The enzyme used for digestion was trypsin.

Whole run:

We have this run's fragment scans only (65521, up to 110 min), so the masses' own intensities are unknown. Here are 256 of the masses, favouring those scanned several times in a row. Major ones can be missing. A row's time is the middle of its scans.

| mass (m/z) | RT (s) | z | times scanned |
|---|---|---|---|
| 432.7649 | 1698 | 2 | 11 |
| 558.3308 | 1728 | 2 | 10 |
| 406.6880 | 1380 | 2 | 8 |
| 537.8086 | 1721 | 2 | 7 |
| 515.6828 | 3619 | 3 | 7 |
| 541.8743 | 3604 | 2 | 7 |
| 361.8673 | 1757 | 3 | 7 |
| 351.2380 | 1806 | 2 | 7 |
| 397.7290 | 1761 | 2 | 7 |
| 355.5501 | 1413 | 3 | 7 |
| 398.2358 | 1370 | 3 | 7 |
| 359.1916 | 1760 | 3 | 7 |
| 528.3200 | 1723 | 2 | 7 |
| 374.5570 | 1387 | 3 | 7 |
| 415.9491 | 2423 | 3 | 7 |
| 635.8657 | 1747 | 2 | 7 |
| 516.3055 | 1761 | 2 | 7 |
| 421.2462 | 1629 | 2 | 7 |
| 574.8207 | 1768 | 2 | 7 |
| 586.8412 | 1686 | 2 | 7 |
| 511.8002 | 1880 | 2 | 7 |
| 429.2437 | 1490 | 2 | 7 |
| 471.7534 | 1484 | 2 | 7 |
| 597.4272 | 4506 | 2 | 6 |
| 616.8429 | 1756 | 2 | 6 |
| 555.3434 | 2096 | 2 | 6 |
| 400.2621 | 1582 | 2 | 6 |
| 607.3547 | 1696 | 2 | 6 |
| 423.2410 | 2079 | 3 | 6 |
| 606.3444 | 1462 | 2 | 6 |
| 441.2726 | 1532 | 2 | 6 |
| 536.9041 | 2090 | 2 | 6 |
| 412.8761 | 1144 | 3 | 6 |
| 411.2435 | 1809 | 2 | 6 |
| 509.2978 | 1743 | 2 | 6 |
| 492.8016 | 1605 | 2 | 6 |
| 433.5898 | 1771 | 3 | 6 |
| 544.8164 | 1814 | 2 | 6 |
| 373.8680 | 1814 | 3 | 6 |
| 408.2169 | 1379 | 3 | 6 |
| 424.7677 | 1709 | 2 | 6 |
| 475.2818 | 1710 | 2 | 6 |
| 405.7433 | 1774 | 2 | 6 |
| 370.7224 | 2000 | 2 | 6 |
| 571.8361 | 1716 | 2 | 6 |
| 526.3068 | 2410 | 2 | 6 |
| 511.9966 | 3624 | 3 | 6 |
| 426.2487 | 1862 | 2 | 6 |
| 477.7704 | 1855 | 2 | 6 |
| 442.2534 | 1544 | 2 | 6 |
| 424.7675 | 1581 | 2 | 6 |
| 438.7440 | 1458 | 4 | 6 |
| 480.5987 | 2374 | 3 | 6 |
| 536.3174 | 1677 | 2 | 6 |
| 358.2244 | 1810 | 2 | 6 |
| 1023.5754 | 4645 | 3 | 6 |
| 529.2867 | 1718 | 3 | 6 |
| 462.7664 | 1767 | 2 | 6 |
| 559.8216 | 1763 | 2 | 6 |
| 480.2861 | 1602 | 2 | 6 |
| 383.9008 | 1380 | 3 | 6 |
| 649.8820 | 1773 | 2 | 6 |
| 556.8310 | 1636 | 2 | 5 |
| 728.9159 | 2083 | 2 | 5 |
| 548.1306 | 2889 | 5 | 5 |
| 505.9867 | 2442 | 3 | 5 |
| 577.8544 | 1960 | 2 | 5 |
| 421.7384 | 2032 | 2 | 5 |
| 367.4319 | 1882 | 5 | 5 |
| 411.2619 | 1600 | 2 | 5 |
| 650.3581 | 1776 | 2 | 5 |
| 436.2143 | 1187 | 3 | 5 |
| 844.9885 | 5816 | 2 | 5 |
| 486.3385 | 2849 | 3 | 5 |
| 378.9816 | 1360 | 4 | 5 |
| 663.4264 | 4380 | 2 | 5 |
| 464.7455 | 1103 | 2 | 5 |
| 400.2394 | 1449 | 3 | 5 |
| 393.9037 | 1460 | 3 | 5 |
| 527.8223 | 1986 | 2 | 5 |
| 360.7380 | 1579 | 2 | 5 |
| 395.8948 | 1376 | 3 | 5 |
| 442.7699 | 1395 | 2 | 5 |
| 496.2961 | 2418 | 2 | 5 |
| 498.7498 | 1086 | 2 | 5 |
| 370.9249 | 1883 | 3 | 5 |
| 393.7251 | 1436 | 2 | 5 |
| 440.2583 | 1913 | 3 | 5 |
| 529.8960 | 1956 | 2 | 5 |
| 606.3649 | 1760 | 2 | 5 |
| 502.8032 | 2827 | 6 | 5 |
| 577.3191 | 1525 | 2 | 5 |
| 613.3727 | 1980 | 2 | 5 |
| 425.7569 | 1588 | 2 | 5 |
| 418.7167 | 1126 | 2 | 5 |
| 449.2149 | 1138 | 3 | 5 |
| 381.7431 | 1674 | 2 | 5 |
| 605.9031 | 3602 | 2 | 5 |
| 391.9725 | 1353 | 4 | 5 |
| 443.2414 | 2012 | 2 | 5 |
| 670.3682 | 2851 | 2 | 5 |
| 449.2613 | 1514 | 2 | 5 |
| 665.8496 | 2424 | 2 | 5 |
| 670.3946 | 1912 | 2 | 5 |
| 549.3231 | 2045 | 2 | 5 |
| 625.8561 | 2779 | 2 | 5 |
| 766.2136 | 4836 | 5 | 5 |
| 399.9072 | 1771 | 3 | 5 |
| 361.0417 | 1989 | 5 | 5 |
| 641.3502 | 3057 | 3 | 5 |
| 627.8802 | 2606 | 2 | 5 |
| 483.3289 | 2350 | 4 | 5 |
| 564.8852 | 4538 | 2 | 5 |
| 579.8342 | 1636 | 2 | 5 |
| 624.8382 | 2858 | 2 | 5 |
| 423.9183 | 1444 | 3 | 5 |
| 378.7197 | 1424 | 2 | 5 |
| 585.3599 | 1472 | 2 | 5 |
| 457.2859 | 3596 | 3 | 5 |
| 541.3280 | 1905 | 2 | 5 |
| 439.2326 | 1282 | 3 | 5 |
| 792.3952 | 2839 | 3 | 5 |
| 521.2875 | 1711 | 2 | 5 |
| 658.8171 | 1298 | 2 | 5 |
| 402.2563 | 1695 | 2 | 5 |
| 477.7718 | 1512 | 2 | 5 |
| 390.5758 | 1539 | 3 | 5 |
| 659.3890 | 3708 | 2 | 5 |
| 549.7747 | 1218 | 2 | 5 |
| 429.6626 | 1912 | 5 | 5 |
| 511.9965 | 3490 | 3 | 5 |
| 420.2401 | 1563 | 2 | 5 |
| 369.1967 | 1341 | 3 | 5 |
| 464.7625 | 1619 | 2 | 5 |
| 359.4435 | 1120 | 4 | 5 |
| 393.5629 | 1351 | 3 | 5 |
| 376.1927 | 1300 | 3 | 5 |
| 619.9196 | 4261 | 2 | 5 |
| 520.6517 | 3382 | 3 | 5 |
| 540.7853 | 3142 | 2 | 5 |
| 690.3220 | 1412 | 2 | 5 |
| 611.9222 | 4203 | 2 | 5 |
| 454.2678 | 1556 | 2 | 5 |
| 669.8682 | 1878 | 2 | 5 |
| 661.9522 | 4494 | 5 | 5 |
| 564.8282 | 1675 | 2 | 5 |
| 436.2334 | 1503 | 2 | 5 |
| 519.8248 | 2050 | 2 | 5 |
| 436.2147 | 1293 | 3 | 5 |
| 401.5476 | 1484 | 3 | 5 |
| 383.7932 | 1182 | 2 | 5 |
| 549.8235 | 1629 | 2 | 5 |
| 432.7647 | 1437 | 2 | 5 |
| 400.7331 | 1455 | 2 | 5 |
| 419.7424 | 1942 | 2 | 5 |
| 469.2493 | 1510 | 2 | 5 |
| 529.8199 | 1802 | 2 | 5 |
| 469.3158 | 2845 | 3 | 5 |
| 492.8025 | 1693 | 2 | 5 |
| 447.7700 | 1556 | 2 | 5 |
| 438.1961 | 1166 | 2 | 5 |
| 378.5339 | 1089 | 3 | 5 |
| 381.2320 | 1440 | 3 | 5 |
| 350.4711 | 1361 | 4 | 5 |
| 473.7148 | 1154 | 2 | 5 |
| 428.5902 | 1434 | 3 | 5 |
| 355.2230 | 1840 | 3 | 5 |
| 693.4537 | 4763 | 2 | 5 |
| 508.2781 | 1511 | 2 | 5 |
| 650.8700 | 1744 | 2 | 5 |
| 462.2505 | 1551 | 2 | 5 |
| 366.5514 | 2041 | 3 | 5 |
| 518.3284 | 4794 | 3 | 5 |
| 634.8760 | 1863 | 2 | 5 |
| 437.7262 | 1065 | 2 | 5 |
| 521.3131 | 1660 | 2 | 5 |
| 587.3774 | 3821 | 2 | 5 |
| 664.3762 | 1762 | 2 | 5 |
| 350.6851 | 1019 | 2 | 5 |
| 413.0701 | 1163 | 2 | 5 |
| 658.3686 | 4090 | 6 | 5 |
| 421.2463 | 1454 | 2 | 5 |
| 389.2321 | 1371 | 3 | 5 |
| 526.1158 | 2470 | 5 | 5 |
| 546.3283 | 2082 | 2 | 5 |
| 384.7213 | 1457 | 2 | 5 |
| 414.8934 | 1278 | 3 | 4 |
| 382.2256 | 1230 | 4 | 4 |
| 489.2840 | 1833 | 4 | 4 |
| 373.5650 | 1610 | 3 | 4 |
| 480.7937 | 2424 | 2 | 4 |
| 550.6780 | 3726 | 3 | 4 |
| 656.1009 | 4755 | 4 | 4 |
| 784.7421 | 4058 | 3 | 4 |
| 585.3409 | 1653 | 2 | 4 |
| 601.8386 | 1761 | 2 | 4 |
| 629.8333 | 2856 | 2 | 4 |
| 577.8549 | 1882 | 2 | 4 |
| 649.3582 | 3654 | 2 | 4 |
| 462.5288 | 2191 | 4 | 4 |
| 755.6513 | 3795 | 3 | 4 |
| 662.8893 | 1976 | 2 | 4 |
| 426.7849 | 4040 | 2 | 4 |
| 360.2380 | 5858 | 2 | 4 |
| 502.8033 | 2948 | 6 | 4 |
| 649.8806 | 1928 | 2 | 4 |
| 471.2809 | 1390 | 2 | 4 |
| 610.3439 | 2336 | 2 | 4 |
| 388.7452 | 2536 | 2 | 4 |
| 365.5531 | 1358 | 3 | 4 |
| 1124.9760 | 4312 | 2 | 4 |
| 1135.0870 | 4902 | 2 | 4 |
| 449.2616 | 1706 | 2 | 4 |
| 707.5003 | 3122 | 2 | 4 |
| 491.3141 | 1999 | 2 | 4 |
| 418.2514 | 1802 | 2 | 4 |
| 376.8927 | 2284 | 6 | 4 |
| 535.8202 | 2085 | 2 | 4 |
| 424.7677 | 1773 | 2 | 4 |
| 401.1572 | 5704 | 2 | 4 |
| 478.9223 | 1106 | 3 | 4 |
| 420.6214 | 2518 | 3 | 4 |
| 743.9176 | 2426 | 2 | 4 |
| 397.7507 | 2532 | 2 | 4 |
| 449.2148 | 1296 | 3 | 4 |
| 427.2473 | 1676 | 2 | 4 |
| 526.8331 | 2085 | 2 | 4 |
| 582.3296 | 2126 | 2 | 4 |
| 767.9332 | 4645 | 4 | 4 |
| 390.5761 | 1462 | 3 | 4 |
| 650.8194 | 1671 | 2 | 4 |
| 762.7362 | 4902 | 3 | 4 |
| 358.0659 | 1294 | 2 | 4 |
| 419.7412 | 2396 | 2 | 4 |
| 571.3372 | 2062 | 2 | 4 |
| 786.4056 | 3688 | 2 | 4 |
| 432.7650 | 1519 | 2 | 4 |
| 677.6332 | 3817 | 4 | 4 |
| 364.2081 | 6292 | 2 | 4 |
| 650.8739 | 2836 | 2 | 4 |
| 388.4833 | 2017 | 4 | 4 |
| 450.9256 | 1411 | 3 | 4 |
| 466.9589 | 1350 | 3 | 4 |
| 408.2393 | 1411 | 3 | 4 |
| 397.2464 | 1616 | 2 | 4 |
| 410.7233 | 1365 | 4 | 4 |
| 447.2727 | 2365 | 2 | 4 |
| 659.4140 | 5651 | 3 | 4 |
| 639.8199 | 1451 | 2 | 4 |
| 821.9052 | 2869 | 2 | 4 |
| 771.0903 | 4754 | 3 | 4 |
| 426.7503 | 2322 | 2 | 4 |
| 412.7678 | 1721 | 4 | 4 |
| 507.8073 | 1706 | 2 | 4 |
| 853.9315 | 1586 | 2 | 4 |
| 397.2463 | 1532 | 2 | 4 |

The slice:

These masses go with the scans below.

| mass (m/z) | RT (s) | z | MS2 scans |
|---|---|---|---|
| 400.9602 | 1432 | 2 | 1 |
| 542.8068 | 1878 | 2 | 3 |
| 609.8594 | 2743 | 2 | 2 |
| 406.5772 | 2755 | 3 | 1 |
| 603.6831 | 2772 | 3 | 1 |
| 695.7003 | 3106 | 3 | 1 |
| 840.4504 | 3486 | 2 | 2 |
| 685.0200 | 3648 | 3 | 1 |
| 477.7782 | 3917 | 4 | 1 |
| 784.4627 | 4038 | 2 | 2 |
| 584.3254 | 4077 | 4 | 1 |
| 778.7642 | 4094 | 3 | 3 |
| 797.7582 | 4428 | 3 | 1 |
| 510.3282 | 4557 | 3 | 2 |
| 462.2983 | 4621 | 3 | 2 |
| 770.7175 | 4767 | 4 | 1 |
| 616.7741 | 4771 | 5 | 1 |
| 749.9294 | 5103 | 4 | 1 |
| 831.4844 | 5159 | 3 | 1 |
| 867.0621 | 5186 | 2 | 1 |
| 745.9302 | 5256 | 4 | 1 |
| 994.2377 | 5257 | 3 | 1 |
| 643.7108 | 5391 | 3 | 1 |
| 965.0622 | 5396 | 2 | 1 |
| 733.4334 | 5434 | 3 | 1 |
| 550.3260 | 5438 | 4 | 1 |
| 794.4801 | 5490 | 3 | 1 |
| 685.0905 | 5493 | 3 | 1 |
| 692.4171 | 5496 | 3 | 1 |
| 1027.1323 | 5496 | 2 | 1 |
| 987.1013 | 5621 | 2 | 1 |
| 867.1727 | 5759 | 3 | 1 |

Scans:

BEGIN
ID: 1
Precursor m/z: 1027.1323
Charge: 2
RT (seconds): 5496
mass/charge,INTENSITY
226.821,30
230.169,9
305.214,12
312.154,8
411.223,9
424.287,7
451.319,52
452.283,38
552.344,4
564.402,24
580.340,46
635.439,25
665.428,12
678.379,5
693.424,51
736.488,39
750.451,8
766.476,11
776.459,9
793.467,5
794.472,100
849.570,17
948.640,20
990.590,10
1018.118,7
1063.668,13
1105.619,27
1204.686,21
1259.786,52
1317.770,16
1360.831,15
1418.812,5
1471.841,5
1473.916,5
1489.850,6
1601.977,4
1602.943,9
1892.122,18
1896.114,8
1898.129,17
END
Proposed peptide: [+304.2071]-FQLTPVDVITAIK[+304.2071] 99%
Fragment annotation: cleaved tag = 305.214, internal-PVD = 312.154, internal-PVDV = 411.223, a1 = 424.287, y1 = 451.319, b1 = 452.283, a2 = 552.344, y2 = 564.402, b2 = 580.340, y3 = 635.439, a3 = 665.428, b3 = 693.424, y4 = 736.488, a4 = 766.476, b4-18 = 776.459, b4 = 794.472, y5 = 849.570, y6 = 948.640, b6 = 990.590, p-18^2+ = 1018.118, y7 = 1063.668, b7 = 1105.619, b8 = 1204.686, y9 = 1259.786, b9 = 1317.770, y10 = 1360.831, b10 = 1418.812, b11-18 = 1471.841, y11 = 1473.916, b11 = 1489.850, y12 = 1601.977, b12 = 1602.943

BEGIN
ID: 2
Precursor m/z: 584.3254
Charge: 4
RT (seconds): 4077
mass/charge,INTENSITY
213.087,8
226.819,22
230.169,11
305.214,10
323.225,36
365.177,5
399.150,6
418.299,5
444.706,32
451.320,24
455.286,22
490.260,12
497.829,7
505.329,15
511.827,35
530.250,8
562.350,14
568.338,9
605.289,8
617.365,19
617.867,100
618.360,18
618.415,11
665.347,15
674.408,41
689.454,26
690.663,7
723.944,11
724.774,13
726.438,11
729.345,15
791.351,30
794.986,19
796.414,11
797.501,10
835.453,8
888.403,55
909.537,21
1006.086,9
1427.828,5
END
Proposed peptide: [+304.2071]-DGK[+304.2071]LPDLVPGEDVTDR 99%
Fragment annotation: internal-PD = 213.087, cleaved tag = 305.214, internal-PGED = 399.150, y8^2+ = 444.706, b3^2+ = 455.286, y4 = 490.260, b4^2+ = 511.827, y5 = 605.289, b6^2+ = 617.867, b7^2+ = 674.408, b8^2+ = 723.944, y7 = 791.351, y8 = 888.403
Probably co-isolated: [+304.2071]-LSIAYGIAQAM[+15.9949]HR (3+, m/z 584.32): b2 = 505.329, y4 = 530.250, b3 = 618.415, b4 = 689.454, y6 = 729.345, b6 = 909.537

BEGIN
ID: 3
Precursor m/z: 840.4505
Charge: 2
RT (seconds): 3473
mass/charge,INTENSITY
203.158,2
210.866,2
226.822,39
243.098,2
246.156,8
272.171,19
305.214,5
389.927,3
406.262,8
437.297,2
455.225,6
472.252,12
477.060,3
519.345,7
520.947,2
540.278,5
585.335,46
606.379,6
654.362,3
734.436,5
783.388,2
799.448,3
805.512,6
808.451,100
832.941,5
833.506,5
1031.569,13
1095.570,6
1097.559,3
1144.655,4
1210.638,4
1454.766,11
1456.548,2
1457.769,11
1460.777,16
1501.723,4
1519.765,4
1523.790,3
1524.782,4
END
Proposed peptide: [+304.2071]-TLSQVM[+15.9949]DIPEAR 99%
Fragment annotation: y2 = 246.156, cleaved tag = 305.214, b1 = 406.262, y4-17 = 455.225, y4 = 472.252, b2 = 519.345, y5 = 585.335, b3 = 606.379, b4 = 734.436, a5 = 805.512, p-64^2+ = 808.451, b5 = 833.506, b7-64 = 1031.569, b7 = 1095.570, y10-64 = 1097.559, b8-64 = 1144.655, y11-64 = 1210.638

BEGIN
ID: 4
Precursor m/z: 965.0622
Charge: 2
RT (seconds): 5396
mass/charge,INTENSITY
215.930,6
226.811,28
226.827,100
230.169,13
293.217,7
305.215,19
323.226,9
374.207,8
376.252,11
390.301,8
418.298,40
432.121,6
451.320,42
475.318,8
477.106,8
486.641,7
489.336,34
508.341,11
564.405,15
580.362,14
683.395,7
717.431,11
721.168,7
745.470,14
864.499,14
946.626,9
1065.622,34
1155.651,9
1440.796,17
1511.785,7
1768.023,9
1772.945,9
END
Proposed peptide: [+304.2071]-LAPMFPQFLEK[+304.2071] 99%
Fragment annotation: cleaved tag = 305.215, a1 = 390.301, b1 = 418.298, y1 = 451.320, b2 = 489.336, y2 = 580.362, b4 = 717.431, b5 = 864.499, y6 = 1065.622, y9 = 1440.796

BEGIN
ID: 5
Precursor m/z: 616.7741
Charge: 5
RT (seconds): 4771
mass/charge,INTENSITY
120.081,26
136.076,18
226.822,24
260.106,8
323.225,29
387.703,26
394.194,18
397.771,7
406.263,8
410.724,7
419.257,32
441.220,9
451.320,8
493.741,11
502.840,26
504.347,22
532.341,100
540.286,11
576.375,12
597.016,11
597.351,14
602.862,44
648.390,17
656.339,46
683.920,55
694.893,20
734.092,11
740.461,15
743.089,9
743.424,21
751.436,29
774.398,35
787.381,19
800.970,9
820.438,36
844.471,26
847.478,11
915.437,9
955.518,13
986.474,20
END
Proposed peptide: [+304.2071]-K[+304.2071]GPIFTNIVLADEINRAPAK[+304.2071] 90%
Fragment annotation: immonium F = 120.081, b2^2+ = 397.771, y1 = 451.320, b4^2+ = 502.840, y2-18 = 504.347, b5^2+ = 576.375, b7^2+ = 683.920, y10^2+ = 694.893, b8^2+ = 740.461, y11^2+ = 751.436, y12^2+ = 800.970

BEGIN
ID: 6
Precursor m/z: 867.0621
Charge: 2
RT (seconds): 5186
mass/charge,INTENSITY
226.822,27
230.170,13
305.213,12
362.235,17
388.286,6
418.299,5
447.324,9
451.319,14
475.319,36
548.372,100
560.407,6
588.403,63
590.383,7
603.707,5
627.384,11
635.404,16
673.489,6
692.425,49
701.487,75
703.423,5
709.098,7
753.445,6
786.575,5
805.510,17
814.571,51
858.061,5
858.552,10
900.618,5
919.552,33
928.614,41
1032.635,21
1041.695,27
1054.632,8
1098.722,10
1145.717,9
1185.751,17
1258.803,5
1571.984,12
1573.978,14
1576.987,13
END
Proposed peptide: [+304.2071]-GLLLINIGSPK[+304.2071] 99%
Fragment annotation: cleaved tag = 305.213, b1 = 362.235, a2 = 447.324, y1 = 451.319, b2 = 475.319, y2 = 548.372, a3 = 560.407, b3 = 588.403, y3 = 635.404, a4 = 673.489, y4 = 692.425, b4 = 701.487, a5 = 786.575, y5 = 805.510, b5 = 814.571, p-18^2+ = 858.061, p-17^2+ = 858.552, a6 = 900.618, y6 = 919.552, b6 = 928.614, y7 = 1032.635, b7 = 1041.695, b8 = 1098.722, y8 = 1145.717, b9 = 1185.751, y9 = 1258.803

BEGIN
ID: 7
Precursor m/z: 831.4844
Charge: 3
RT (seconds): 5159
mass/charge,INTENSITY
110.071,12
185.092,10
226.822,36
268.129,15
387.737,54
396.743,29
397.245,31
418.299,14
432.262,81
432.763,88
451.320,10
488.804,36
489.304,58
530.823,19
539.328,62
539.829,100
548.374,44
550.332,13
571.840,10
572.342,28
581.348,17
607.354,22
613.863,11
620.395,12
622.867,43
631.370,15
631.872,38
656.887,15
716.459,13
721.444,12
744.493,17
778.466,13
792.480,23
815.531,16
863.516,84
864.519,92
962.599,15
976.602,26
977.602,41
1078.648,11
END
Proposed peptide: [+304.2071]-LVQAVFHNVSTTITEPK[+304.2071] 99%
Fragment annotation: immonium H = 110.071, b1 = 418.299, y1 = 451.320, y2 = 548.374, b7^2+ = 550.332, b8^2+ = 607.354, y9-18^2+ = 631.370, b9^2+ = 656.887, b4 = 716.459, y4 = 778.466, b5 = 815.531, b6 = 962.599

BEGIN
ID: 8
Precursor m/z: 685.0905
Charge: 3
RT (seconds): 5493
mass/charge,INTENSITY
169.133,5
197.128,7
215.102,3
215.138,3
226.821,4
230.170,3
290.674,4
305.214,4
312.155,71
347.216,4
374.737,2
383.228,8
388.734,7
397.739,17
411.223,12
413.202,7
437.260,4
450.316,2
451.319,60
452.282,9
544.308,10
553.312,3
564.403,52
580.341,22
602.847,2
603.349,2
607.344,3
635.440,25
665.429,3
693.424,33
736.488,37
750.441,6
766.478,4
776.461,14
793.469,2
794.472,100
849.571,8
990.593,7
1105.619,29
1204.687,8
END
The same neutral mass as scan 1, at another charge and at about the same time. The peaks in common include that scan's b6, b7, b8, y1, y2, y3, y4 and y5.
Proposed peptide: [+304.2071]-FQLTPVDVITAIK[+304.2071] 99%
Fragment annotation: internal-PV-28 = 169.133, internal-PV = 197.128, internal-VD = 215.102, internal-LT = 215.138, cleaved tag = 305.214, internal-PVD = 312.155, internal-PVDV = 411.223, internal-TPVD = 413.202, y1 = 451.319, b1 = 452.282, y2 = 564.403, b2 = 580.341, y3 = 635.440, a3 = 665.429, b3 = 693.424, y4 = 736.488, a4 = 766.478, b4-18 = 776.461, b4 = 794.472, y5 = 849.571, b6 = 990.593, b7 = 1105.619, b8 = 1204.687

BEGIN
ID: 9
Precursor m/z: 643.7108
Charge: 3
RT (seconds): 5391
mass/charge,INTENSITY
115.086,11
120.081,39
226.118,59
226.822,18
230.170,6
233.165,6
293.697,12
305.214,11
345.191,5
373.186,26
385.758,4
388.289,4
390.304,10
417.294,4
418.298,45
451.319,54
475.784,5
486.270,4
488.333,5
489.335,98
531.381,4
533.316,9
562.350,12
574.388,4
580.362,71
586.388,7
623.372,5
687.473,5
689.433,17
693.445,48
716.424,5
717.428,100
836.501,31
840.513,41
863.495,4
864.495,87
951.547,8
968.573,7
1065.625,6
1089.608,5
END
The same neutral mass as scan 4, at another charge and at about the same time. Shared peaks include that scan's b1, b2, b4, b5, y1, y2 and y6.
Proposed peptide: [+304.2071]-LAPMFPQFLEK[+304.2071] 99%
Fragment annotation: immonium F = 120.081, internal-PQ = 226.118, cleaved tag = 305.214, internal-FPQ = 373.186, a1 = 390.304, b1 = 418.298, y1 = 451.319, y5-18^2+ = 475.784, internal-PQFL = 486.270, b2 = 489.335, y6^2+ = 533.316, y2-18 = 562.350, y2 = 580.362, b3 = 586.388, a4 = 689.433, y3 = 693.445, b4 = 717.428, a5 = 836.501, y4 = 840.513, b5 = 864.495, y5-17 = 951.547, y5 = 968.573, y6 = 1065.625, b7 = 1089.608

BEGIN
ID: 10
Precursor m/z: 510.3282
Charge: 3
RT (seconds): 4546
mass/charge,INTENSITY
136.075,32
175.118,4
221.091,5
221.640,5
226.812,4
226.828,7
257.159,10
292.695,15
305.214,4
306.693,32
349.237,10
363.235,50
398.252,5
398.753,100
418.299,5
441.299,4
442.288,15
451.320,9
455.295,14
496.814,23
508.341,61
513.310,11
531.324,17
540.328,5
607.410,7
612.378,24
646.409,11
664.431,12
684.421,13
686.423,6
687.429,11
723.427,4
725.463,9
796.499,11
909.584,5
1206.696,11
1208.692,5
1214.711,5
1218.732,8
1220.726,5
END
Proposed peptide: [+304.2071]-LLDYLK[+304.2071]R 45%; other 55%
Fragment annotation: immonium Y = 136.075, y1 = 175.118, cleaved tag = 305.214, b1 = 418.299, y4^2+ = 442.288, y2 = 607.410, b3 = 646.409
Probably co-isolated: [+304.2071]-HAVIALTSIYGVGK[+304.2071] (4+, m/z 510.06): y1 = 451.320, y2 = 508.341, b2 = 513.310, b3 = 612.378, y4 = 664.431, b4 = 725.463, b5 = 796.499, b6 = 909.584

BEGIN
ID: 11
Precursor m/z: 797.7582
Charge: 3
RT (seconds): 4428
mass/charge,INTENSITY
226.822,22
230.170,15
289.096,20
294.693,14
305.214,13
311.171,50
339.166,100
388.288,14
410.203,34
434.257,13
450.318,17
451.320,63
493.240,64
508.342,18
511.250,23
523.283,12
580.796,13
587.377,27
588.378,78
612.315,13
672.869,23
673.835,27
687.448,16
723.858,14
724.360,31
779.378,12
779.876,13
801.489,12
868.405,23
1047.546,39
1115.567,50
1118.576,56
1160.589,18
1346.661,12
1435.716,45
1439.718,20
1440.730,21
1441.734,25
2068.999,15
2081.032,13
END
Proposed peptide: [+304.2071]-EAEYK[+304.2071]DWTIEQ[+0.9840]ITR 40%; other 60%
Fragment annotation: cleaved tag = 305.214, b1 = 434.257, b6^2+ = 672.869, b4-18 = 779.378, y8 = 1047.546

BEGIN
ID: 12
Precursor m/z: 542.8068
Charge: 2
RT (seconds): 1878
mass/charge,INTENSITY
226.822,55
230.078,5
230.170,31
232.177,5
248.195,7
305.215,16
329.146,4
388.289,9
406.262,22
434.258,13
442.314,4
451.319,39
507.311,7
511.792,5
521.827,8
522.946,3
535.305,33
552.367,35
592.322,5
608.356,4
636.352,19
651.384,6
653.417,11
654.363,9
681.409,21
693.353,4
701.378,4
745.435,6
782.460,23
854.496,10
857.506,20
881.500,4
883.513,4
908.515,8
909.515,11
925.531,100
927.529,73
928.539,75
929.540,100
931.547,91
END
Proposed peptide: none found

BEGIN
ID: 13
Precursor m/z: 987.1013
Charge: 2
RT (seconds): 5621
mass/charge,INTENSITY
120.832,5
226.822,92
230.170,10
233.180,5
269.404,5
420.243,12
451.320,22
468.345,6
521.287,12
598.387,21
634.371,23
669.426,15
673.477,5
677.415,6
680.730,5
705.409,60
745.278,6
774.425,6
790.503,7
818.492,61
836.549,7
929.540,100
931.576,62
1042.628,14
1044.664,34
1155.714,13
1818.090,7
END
Proposed peptide: [+304.2071]-DTLAILLPYAFK[+304.2071] 99%
Fragment annotation: b1 = 420.243, y1 = 451.320, b2 = 521.287, y2 = 598.387, b3 = 634.371, y3 = 669.426, a4 = 677.415, b4 = 705.409, a5 = 790.503, b5 = 818.492, y5 = 929.540, b6 = 931.576, y6 = 1042.628, b7 = 1044.664, y7 = 1155.714

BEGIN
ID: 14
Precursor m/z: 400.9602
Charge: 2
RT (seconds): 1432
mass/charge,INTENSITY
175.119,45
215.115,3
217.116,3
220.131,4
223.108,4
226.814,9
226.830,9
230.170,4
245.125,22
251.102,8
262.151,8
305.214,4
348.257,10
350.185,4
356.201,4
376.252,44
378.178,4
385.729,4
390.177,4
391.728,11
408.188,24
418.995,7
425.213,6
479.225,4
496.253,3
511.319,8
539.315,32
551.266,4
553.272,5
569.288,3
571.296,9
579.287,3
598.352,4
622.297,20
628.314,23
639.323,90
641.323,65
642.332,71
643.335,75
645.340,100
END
Proposed peptide: unidentified

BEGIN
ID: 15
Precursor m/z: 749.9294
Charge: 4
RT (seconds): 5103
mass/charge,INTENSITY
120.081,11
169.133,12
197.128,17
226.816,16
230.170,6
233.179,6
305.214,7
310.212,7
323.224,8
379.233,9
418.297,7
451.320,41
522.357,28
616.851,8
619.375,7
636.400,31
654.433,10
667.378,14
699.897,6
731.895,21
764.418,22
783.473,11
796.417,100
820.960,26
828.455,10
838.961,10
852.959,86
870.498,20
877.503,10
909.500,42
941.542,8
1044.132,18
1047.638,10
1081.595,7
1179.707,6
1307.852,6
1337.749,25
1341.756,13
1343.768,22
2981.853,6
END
Proposed peptide: [+304.2071]-K[+304.2071]M[+15.9949]FSNTEELLPVISFNAK[+304.2071] 99%
Fragment annotation: immonium F = 120.081, internal-PV-28 = 169.133, internal-PV = 197.128, cleaved tag = 305.214, internal-LPV = 310.212, y1 = 451.320, y2 = 522.357, b5^2+ = 616.851, y3-17 = 619.375, y3 = 636.400, b6^2+ = 667.378, b7^2+ = 731.895, y4 = 783.473, b8^2+ = 796.417, b9^2+ = 852.959, y5 = 870.498, b10^2+ = 909.500, y8 = 1179.707

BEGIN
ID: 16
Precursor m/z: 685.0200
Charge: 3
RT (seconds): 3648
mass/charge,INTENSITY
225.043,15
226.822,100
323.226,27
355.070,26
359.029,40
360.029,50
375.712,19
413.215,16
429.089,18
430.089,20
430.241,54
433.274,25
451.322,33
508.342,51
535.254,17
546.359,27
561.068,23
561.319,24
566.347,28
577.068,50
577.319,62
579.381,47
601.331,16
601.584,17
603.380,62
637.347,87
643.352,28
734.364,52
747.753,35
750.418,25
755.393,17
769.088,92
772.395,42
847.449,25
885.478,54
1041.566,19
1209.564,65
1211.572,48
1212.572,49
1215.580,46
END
Proposed peptide: [+304.2071]-AGLGM[+15.9949]M[+15.9949]DGVLENVPSAR 99%
Fragment annotation: y4-17 = 413.215, y4 = 430.241, b2 = 433.274, b3 = 546.359, b4 = 603.380, y6 = 643.352, b5 = 750.418, y7 = 772.395, y8 = 885.478, y10 = 1041.566

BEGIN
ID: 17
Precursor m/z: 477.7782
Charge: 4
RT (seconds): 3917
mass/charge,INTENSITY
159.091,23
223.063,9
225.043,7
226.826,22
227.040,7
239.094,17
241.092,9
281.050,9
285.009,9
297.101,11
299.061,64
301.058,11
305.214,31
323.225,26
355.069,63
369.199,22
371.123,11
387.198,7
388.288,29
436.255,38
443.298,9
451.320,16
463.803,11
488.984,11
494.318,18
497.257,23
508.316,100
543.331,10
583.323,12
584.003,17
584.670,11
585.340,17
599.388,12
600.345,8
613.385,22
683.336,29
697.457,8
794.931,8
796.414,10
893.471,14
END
Proposed peptide: [+304.2071]-MFK[+304.2071]PLWQHGR 99%
Fragment annotation: immonium W = 159.091, cleaved tag = 305.214, y3 = 369.199, b1 = 436.255, y4 = 497.257, b3^2+ = 508.316, b2 = 583.323, b5^2+ = 613.385, y5 = 683.336, y6 = 796.414, y7 = 893.471

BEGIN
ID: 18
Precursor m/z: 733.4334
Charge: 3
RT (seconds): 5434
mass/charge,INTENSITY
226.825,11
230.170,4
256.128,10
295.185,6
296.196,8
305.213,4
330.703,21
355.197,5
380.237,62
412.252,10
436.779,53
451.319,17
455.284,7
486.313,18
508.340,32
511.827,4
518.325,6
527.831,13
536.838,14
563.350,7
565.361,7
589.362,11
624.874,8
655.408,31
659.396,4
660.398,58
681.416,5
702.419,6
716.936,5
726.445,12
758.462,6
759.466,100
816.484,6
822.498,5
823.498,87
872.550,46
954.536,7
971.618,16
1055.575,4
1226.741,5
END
Proposed peptide: [+304.2071]-NVAAVIVTATMPAFGK[+304.2071] 99%
Fragment annotation: cleaved tag = 305.213, y5^2+ = 412.252, y1 = 451.319, y2 = 508.340, b2 = 518.325, b3 = 589.362, y3 = 655.408, b4 = 660.398, y4 = 726.445, b5 = 759.466, y5 = 823.498, b6 = 872.550, y6 = 954.536, b7 = 971.618, b10-18 = 1226.741

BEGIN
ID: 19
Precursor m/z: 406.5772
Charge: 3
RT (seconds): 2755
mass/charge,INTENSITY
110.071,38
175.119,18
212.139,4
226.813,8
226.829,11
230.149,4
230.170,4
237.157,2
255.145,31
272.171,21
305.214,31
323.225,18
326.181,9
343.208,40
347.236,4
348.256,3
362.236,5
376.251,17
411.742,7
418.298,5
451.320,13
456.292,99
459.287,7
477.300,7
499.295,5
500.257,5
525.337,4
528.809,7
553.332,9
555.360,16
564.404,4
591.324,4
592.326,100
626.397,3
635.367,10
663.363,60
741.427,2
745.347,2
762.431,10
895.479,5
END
Proposed peptide: [+304.2071]-ATDAVIAPR 99%
Fragment annotation: y1 = 175.119, y2-17 = 255.145, y2 = 272.171, cleaved tag = 305.214, y3-17 = 326.181, y3 = 343.208, a1 = 348.256, b1 = 376.251, y4 = 456.292, b2-18 = 459.287, b2 = 477.300, y5 = 555.360, b3 = 592.326, y6 = 626.397, a4 = 635.367, b4 = 663.363, y7 = 741.427, b5 = 762.431

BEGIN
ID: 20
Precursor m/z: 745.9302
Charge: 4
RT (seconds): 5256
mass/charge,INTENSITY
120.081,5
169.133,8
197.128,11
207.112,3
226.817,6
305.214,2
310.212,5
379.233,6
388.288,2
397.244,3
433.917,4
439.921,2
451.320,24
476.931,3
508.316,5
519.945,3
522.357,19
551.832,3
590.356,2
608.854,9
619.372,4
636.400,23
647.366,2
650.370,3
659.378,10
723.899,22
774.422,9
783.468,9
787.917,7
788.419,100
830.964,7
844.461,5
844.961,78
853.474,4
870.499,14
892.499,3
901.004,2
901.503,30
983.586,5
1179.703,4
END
Relative to scan 15, the neutral mass is about 16.00 Da lighter. Recurring here: that scan's y1, y2, y3, y4, y5 and y8. Shifted by that mass, divided by the ion's charge: scan 15's b5^2+ to 608.854, b6^2+ to 659.378, b7^2+ to 723.899, b8^2+ to 788.419, b9^2+ to 844.961.
Proposed peptide: [+304.2071]-K[+304.2071]MFSNTEELLPVISFNAK[+304.2071] 99%
Fragment annotation: immonium F = 120.081, internal-PV-28 = 169.133, internal-PV = 197.128, cleaved tag = 305.214, internal-LPV = 310.212, internal-PVIS = 397.244, y1 = 451.320, b3^2+ = 508.316, y2 = 522.357, b4^2+ = 551.832, y8^2+ = 590.356, b5^2+ = 608.854, y3-17 = 619.372, y3 = 636.400, b6-18^2+ = 650.370, b6^2+ = 659.378, b7^2+ = 723.899, y4 = 783.468, b8^2+ = 788.419, b9^2+ = 844.961, y5-17 = 853.474, y5 = 870.499, b10-18^2+ = 892.499, b10^2+ = 901.503, y6 = 983.586, y8 = 1179.703

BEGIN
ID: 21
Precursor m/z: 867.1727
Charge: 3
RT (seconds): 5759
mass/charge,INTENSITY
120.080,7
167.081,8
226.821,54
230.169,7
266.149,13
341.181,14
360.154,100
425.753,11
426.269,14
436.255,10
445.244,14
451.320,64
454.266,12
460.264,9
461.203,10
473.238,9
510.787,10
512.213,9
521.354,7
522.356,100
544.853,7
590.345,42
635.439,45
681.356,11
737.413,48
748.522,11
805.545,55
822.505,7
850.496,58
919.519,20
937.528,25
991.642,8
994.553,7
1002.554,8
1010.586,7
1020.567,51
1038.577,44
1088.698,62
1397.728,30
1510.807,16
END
Proposed peptide: [+304.2071]-GIDFLSTPFDIPSVGLLAK[+304.2071] via the M+1 peak 99%
Fragment annotation: immonium F = 120.080, internal-PSVG = 341.181, internal-PFD = 360.154, y1 = 451.320, internal-PSVGL = 454.266, internal-TPFD = 461.203, internal-PFDI = 473.238, y2 = 522.356, y8^2+ = 544.853, b3 = 590.345, y3 = 635.439, b4 = 737.413, y4 = 748.522, y5 = 805.545, a5 = 822.505, b5 = 850.496, b6-18 = 919.519, b6 = 937.528, y7 = 991.642, a7 = 1010.586, b7-18 = 1020.567, b7 = 1038.577, y8 = 1088.698, b10 = 1397.728, b11 = 1510.807

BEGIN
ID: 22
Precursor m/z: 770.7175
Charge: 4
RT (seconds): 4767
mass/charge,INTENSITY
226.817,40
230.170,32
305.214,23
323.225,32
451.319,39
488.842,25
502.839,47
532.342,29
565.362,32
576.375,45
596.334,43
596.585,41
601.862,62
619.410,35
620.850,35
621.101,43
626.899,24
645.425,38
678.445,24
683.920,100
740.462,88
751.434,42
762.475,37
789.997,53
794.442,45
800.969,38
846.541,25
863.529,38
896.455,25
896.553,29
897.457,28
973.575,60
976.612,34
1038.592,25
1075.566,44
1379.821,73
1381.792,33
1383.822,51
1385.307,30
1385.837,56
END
Same neutral mass as scan 5, in a different charge state and at about the same time. Shared peaks include scan 5's b4^2+, b5^2+, b7^2+, b8^2+, y1, y11^2+ and y12^2+.
Proposed peptide: [+304.2071]-K[+304.2071]GPIFTNIVLADEINRAPAK[+304.2071] 99%
Fragment annotation: cleaved tag = 305.214, y1 = 451.319, b4^2+ = 502.839, b5^2+ = 576.375, y8^2+ = 601.862, y3 = 619.410, b6^2+ = 626.899, b7^2+ = 683.920, b8^2+ = 740.462, y11^2+ = 751.434, b9^2+ = 789.997, y12^2+ = 800.969, y5 = 846.541, y16^2+ = 1038.592
Probably co-isolated: [+304.2071]-NIIFAINK[+304.2071] (2+, m/z 770.99): b2 = 532.342, y2 = 565.362, b3 = 645.425, y3 = 678.445, b5 = 863.529, y5 = 896.553, b6 = 976.612

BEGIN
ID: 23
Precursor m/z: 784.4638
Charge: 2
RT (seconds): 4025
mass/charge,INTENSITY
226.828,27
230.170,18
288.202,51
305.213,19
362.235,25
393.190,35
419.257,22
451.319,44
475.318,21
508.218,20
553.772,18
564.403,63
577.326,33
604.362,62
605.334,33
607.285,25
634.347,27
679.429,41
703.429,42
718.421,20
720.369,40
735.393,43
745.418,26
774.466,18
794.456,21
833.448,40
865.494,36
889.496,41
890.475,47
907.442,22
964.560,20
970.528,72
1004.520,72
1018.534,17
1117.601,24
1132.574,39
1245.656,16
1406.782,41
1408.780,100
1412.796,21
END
Proposed peptide: [+304.2071]-GLEVADDLK[+304.2071] 99%
Fragment annotation: cleaved tag = 305.213, b1 = 362.235, y1 = 451.319, b2 = 475.318, y2 = 564.403, b3 = 604.362, y3 = 679.429, b4 = 703.429, b5 = 774.466, y4 = 794.456, y5 = 865.494, b6 = 889.496, y6 = 964.560, b7 = 1004.520, b8 = 1117.601

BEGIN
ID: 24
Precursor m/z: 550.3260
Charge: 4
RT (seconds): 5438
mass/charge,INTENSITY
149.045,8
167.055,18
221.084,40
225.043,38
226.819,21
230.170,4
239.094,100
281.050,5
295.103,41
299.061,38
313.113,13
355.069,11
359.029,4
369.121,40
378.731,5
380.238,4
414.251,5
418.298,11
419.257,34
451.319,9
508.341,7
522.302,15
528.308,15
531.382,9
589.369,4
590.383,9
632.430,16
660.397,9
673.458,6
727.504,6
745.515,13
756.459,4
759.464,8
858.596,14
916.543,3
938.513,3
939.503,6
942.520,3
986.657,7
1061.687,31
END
Proposed peptide: [+304.2071]-NVAAVIITGTMPAFGK[+304.2071] 70%; other 30%
Fragment annotation: b1 = 419.257, y1 = 451.319, y2 = 508.341, b3 = 589.369, b4 = 660.397, b5 = 759.464

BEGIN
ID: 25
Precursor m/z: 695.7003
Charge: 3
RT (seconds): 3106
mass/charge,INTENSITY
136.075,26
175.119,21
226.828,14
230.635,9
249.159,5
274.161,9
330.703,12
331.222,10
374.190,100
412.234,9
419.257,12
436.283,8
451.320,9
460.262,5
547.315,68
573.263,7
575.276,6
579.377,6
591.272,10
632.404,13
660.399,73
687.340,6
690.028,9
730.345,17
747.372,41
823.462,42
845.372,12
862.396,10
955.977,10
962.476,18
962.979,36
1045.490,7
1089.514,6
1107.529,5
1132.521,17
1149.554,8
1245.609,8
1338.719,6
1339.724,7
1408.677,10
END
Proposed peptide: [+304.2071]-NQIYISTVDGTEERR 99%
Fragment annotation: immonium Y = 136.075, y1 = 175.119, y3^2+ = 230.635, y2 = 331.222, y6^2+ = 374.190, b1 = 419.257, y3 = 460.262, b2 = 547.315, y10^2+ = 575.276, a3 = 632.404, b3 = 660.399, p-17^3+ = 690.028, y6-17 = 730.345, y6 = 747.372, b4 = 823.462, y7-17 = 845.372, y7 = 862.396, y9-17 = 1045.490, y10-17 = 1132.521, y10 = 1149.554, y11-17 = 1245.609, b9 = 1338.719, b9 13C = 1339.724, y12-17 = 1408.677

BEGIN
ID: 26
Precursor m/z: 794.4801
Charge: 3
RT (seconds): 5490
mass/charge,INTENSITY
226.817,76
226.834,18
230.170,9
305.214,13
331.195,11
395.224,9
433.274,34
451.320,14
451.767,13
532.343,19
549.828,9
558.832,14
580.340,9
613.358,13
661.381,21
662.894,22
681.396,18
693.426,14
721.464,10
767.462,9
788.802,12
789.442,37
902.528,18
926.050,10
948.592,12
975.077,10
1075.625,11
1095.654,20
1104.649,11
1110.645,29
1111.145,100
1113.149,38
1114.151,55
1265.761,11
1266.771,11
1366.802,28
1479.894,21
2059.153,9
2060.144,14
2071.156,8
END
Proposed peptide: [+304.2071]-QVEQILTAVFNINK[+304.2071]R 99%
Fragment annotation: cleaved tag = 305.214, b1 = 433.274, b2 = 532.343, b3 = 661.381, y3 = 721.464, p-17^3+ = 788.802, b4 = 789.442, b5 = 902.528, y5 = 948.592, y14^2+ = 975.077, y6 = 1095.654, y8 = 1265.761, y8 13C = 1266.771, y9 = 1366.802, y10 = 1479.894

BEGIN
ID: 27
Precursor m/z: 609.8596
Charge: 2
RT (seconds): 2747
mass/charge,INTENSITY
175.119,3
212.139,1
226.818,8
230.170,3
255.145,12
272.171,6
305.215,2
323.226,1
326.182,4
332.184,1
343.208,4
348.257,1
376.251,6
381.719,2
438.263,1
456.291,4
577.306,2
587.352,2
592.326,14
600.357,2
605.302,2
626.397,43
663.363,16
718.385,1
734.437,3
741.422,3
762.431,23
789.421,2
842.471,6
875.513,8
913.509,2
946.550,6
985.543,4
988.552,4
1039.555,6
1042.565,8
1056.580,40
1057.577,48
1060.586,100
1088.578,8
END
Proposed peptide: [+304.2071]-ATDAVIAPR via the M+1 peak 90%
Fragment annotation: y1 = 175.119, y2-17 = 255.145, y2 = 272.171, cleaved tag = 305.215, y3-17 = 326.182, y3 = 343.208, a1 = 348.257, b1 = 376.251, y4 = 456.291, b3 = 592.326, p-18^2+ = 600.357, y6 = 626.397, b4 = 663.363, a5 = 734.437, y7 = 741.422, b5 = 762.431, y8 = 842.471, b6 = 875.513, b7 = 946.550

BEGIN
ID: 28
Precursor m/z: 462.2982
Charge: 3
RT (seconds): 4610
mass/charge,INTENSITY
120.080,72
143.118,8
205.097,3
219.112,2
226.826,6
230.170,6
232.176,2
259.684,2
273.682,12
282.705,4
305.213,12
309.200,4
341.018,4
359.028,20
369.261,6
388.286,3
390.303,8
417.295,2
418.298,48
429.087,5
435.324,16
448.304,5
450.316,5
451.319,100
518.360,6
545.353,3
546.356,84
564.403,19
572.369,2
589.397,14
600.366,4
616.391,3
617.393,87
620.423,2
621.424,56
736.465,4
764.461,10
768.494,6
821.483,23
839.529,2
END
Proposed peptide: [+304.2071]-LQAFGLK[+304.2071] 99%
Fragment annotation: immonium F = 120.080, internal-FG = 205.097, internal-AF = 219.112, y2^2+ = 282.705, cleaved tag = 305.213, a1 = 390.303, b1 = 418.298, y1 = 451.319, a2 = 518.360, b2 = 546.356, y2 = 564.403, a3 = 589.397, b3-17 = 600.366, b3 = 617.393, y3 = 621.424, a4 = 736.465, b4 = 764.461, y4 = 768.494, b5 = 821.483, y5 = 839.529

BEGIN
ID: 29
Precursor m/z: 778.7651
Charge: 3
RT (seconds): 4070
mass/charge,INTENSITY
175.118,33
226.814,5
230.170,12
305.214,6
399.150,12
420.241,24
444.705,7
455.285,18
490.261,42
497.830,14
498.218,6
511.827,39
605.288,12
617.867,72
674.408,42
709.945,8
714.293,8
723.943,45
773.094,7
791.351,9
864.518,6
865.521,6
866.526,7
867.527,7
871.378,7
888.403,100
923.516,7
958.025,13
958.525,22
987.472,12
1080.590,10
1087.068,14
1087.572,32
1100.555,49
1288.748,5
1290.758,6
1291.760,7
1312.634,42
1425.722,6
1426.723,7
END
The same neutral mass as scan 2, in a different charge state and at about the same time. Recurring here: scan 2's b6^2+, b7^2+, b8^2+, y4, y5, y7, y8 and y8^2+.
Proposed peptide: [+304.2071]-DGK[+304.2071]LPDLVPGEDVTDR 99%
Fragment annotation: y1 = 175.118, cleaved tag = 305.214, internal-PGED = 399.150, b1 = 420.241, y8^2+ = 444.705, b3^2+ = 455.285, y4 = 490.261, internal-PGEDV = 498.218, b4^2+ = 511.827, y5 = 605.288, b6^2+ = 617.867, b7^2+ = 674.408, b8^2+ = 723.943, p-17^3+ = 773.094, y7 = 791.351, y8-17 = 871.378, y8 = 888.403, y15^2+ = 958.025, y15^2+ 13C = 958.525, y9 = 987.472, b15^2+ = 1080.590, y10 = 1100.555, y12 = 1312.634, y13 = 1425.722, y13 13C = 1426.723

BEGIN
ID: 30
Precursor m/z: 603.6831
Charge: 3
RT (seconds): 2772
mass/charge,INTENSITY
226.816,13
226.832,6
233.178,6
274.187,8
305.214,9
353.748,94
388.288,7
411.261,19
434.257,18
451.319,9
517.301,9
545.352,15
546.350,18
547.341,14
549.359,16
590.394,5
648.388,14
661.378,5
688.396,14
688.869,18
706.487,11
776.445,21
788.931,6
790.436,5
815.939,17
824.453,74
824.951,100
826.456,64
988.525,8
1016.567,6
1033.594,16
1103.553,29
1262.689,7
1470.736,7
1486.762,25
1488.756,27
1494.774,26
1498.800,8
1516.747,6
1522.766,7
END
Proposed peptide: [+304.2071]-ELTQPDDVRK[+304.2071] 99%
Fragment annotation: cleaved tag = 305.214, y3^2+ = 353.748, y4^2+ = 411.261, b1 = 434.257, y1 = 451.319, y6^2+ = 517.301, b2 = 547.341, y2-17 = 590.394, b3 = 648.388, y9^2+ = 688.396, y3 = 706.487, b4 = 776.445, b6 = 988.525, y6-17 = 1016.567, y6 = 1033.594, b7 = 1103.553, y8 = 1262.689

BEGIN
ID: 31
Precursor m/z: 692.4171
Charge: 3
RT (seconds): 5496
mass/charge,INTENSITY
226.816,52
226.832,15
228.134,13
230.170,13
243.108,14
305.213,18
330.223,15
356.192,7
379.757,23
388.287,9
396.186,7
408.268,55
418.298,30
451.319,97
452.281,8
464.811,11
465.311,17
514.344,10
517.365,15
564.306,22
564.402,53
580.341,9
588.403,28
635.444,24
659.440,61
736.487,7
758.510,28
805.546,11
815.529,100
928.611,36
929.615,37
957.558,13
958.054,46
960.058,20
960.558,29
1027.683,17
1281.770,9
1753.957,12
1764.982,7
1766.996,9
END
Compared with scan 1, this peptide measures about 21.98 Da heavier. Shared peaks include that scan's b1, b2, y1, y2, y3 and y4. Moved by the same mass: that scan's y9 to 1281.770.
Proposed peptide: [+304.2071]-FQLTPVDVITAIK[+304.2071] with a sodium ion in place of a proton (+21.982 Da) (unlocalised) 90%
Fragment annotation: cleaved tag = 305.213, y1 = 451.319, b1 = 452.281, y2 = 564.402, b2 = 580.341, y3 = 635.444, y4 = 736.487, y9 = 1281.770

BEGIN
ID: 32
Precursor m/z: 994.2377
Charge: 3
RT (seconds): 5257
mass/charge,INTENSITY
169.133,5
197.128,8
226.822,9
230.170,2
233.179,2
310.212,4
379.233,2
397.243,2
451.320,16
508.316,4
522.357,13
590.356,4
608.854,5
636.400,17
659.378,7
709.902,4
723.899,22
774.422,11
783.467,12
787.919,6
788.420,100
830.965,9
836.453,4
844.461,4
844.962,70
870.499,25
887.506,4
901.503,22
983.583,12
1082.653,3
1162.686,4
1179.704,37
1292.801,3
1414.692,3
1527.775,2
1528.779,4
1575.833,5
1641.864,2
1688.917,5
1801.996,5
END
Same neutral mass as scan 20, in a different charge state and at about the same time. Recurring here: scan 20's y1, y2, y3, y4, y5, y6, y8 and y8^2+.
Proposed peptide: [+304.2071]-K[+304.2071]MFSNTEELLPVISFNAK[+304.2071] 99%
Fragment annotation: internal-PV-28 = 169.133, internal-PV = 197.128, internal-LPV = 310.212, internal-PVIS = 397.243, y1 = 451.320, b3^2+ = 508.316, y2 = 522.357, y8^2+ = 590.356, b5^2+ = 608.854, y3 = 636.400, b6^2+ = 659.378, b7^2+ = 723.899, y4 = 783.467, b8^2+ = 788.420, b9-17^2+ = 836.453, b9^2+ = 844.962, y5 = 870.499, b10^2+ = 901.503, y6 = 983.583, y7 = 1082.653, y8-17 = 1162.686, y8 = 1179.704, b8 = 1575.833, b9 = 1688.917, b10 = 1801.996

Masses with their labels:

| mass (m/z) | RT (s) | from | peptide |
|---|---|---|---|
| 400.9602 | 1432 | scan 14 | unlabelled |
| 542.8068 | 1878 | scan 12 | unlabelled |
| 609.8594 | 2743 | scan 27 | [+304.2071]-ATDAVIAPR via the M+1 peak |
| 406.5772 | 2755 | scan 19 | [+304.2071]-ATDAVIAPR |
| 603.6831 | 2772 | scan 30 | [+304.2071]-ELTQPDDVRK[+304.2071] |
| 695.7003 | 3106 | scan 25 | [+304.2071]-NQIYISTVDGTEERR |
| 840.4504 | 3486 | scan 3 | [+304.2071]-TLSQVM[+15.9949]DIPEAR |
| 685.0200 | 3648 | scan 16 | [+304.2071]-AGLGM[+15.9949]M[+15.9949]DGVLENVPSAR |
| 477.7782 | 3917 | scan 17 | [+304.2071]-MFK[+304.2071]PLWQHGR |
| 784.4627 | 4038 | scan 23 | [+304.2071]-GLEVADDLK[+304.2071] |
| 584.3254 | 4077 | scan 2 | [+304.2071]-DGK[+304.2071]LPDLVPGEDVTDR |
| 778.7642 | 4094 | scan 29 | [+304.2071]-DGK[+304.2071]LPDLVPGEDVTDR |
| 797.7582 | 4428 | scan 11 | [+304.2071]-EAEYK[+304.2071]DWTIEQ[+0.9840]ITR (only a guess) |
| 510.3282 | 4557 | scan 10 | [+304.2071]-LLDYLK[+304.2071]R (only a guess) |
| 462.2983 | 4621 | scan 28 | [+304.2071]-LQAFGLK[+304.2071] |
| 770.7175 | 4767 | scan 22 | [+304.2071]-K[+304.2071]GPIFTNIVLADEINRAPAK[+304.2071] |
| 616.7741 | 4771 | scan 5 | [+304.2071]-K[+304.2071]GPIFTNIVLADEINRAPAK[+304.2071] |
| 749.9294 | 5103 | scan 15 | [+304.2071]-K[+304.2071]M[+15.9949]FSNTEELLPVISFNAK[+304.2071] |
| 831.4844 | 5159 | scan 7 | [+304.2071]-LVQAVFHNVSTTITEPK[+304.2071] |
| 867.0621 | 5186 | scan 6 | [+304.2071]-GLLLINIGSPK[+304.2071] |
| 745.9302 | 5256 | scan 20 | [+304.2071]-K[+304.2071]MFSNTEELLPVISFNAK[+304.2071] |
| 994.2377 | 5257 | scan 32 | [+304.2071]-K[+304.2071]MFSNTEELLPVISFNAK[+304.2071] |
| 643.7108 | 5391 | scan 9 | [+304.2071]-LAPMFPQFLEK[+304.2071] |
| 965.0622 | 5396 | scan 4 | [+304.2071]-LAPMFPQFLEK[+304.2071] |
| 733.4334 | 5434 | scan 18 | [+304.2071]-NVAAVIVTATMPAFGK[+304.2071] |
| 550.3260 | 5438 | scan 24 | [+304.2071]-NVAAVIITGTMPAFGK[+304.2071] (uncertain) |
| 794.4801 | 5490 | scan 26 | [+304.2071]-QVEQILTAVFNINK[+304.2071]R |
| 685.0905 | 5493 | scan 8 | [+304.2071]-FQLTPVDVITAIK[+304.2071] |
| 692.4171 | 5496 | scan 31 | [+304.2071]-FQLTPVDVITAIK[+304.2071], carrying a sodium ion in place of a proton (+21.982 Da) at an undetermined site |
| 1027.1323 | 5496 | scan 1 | [+304.2071]-FQLTPVDVITAIK[+304.2071] |
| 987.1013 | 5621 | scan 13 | [+304.2071]-DTLAILLPYAFK[+304.2071] |
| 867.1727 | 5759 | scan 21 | [+304.2071]-GIDFLSTPFDIPSVGLLAK[+304.2071] via the M+1 peak |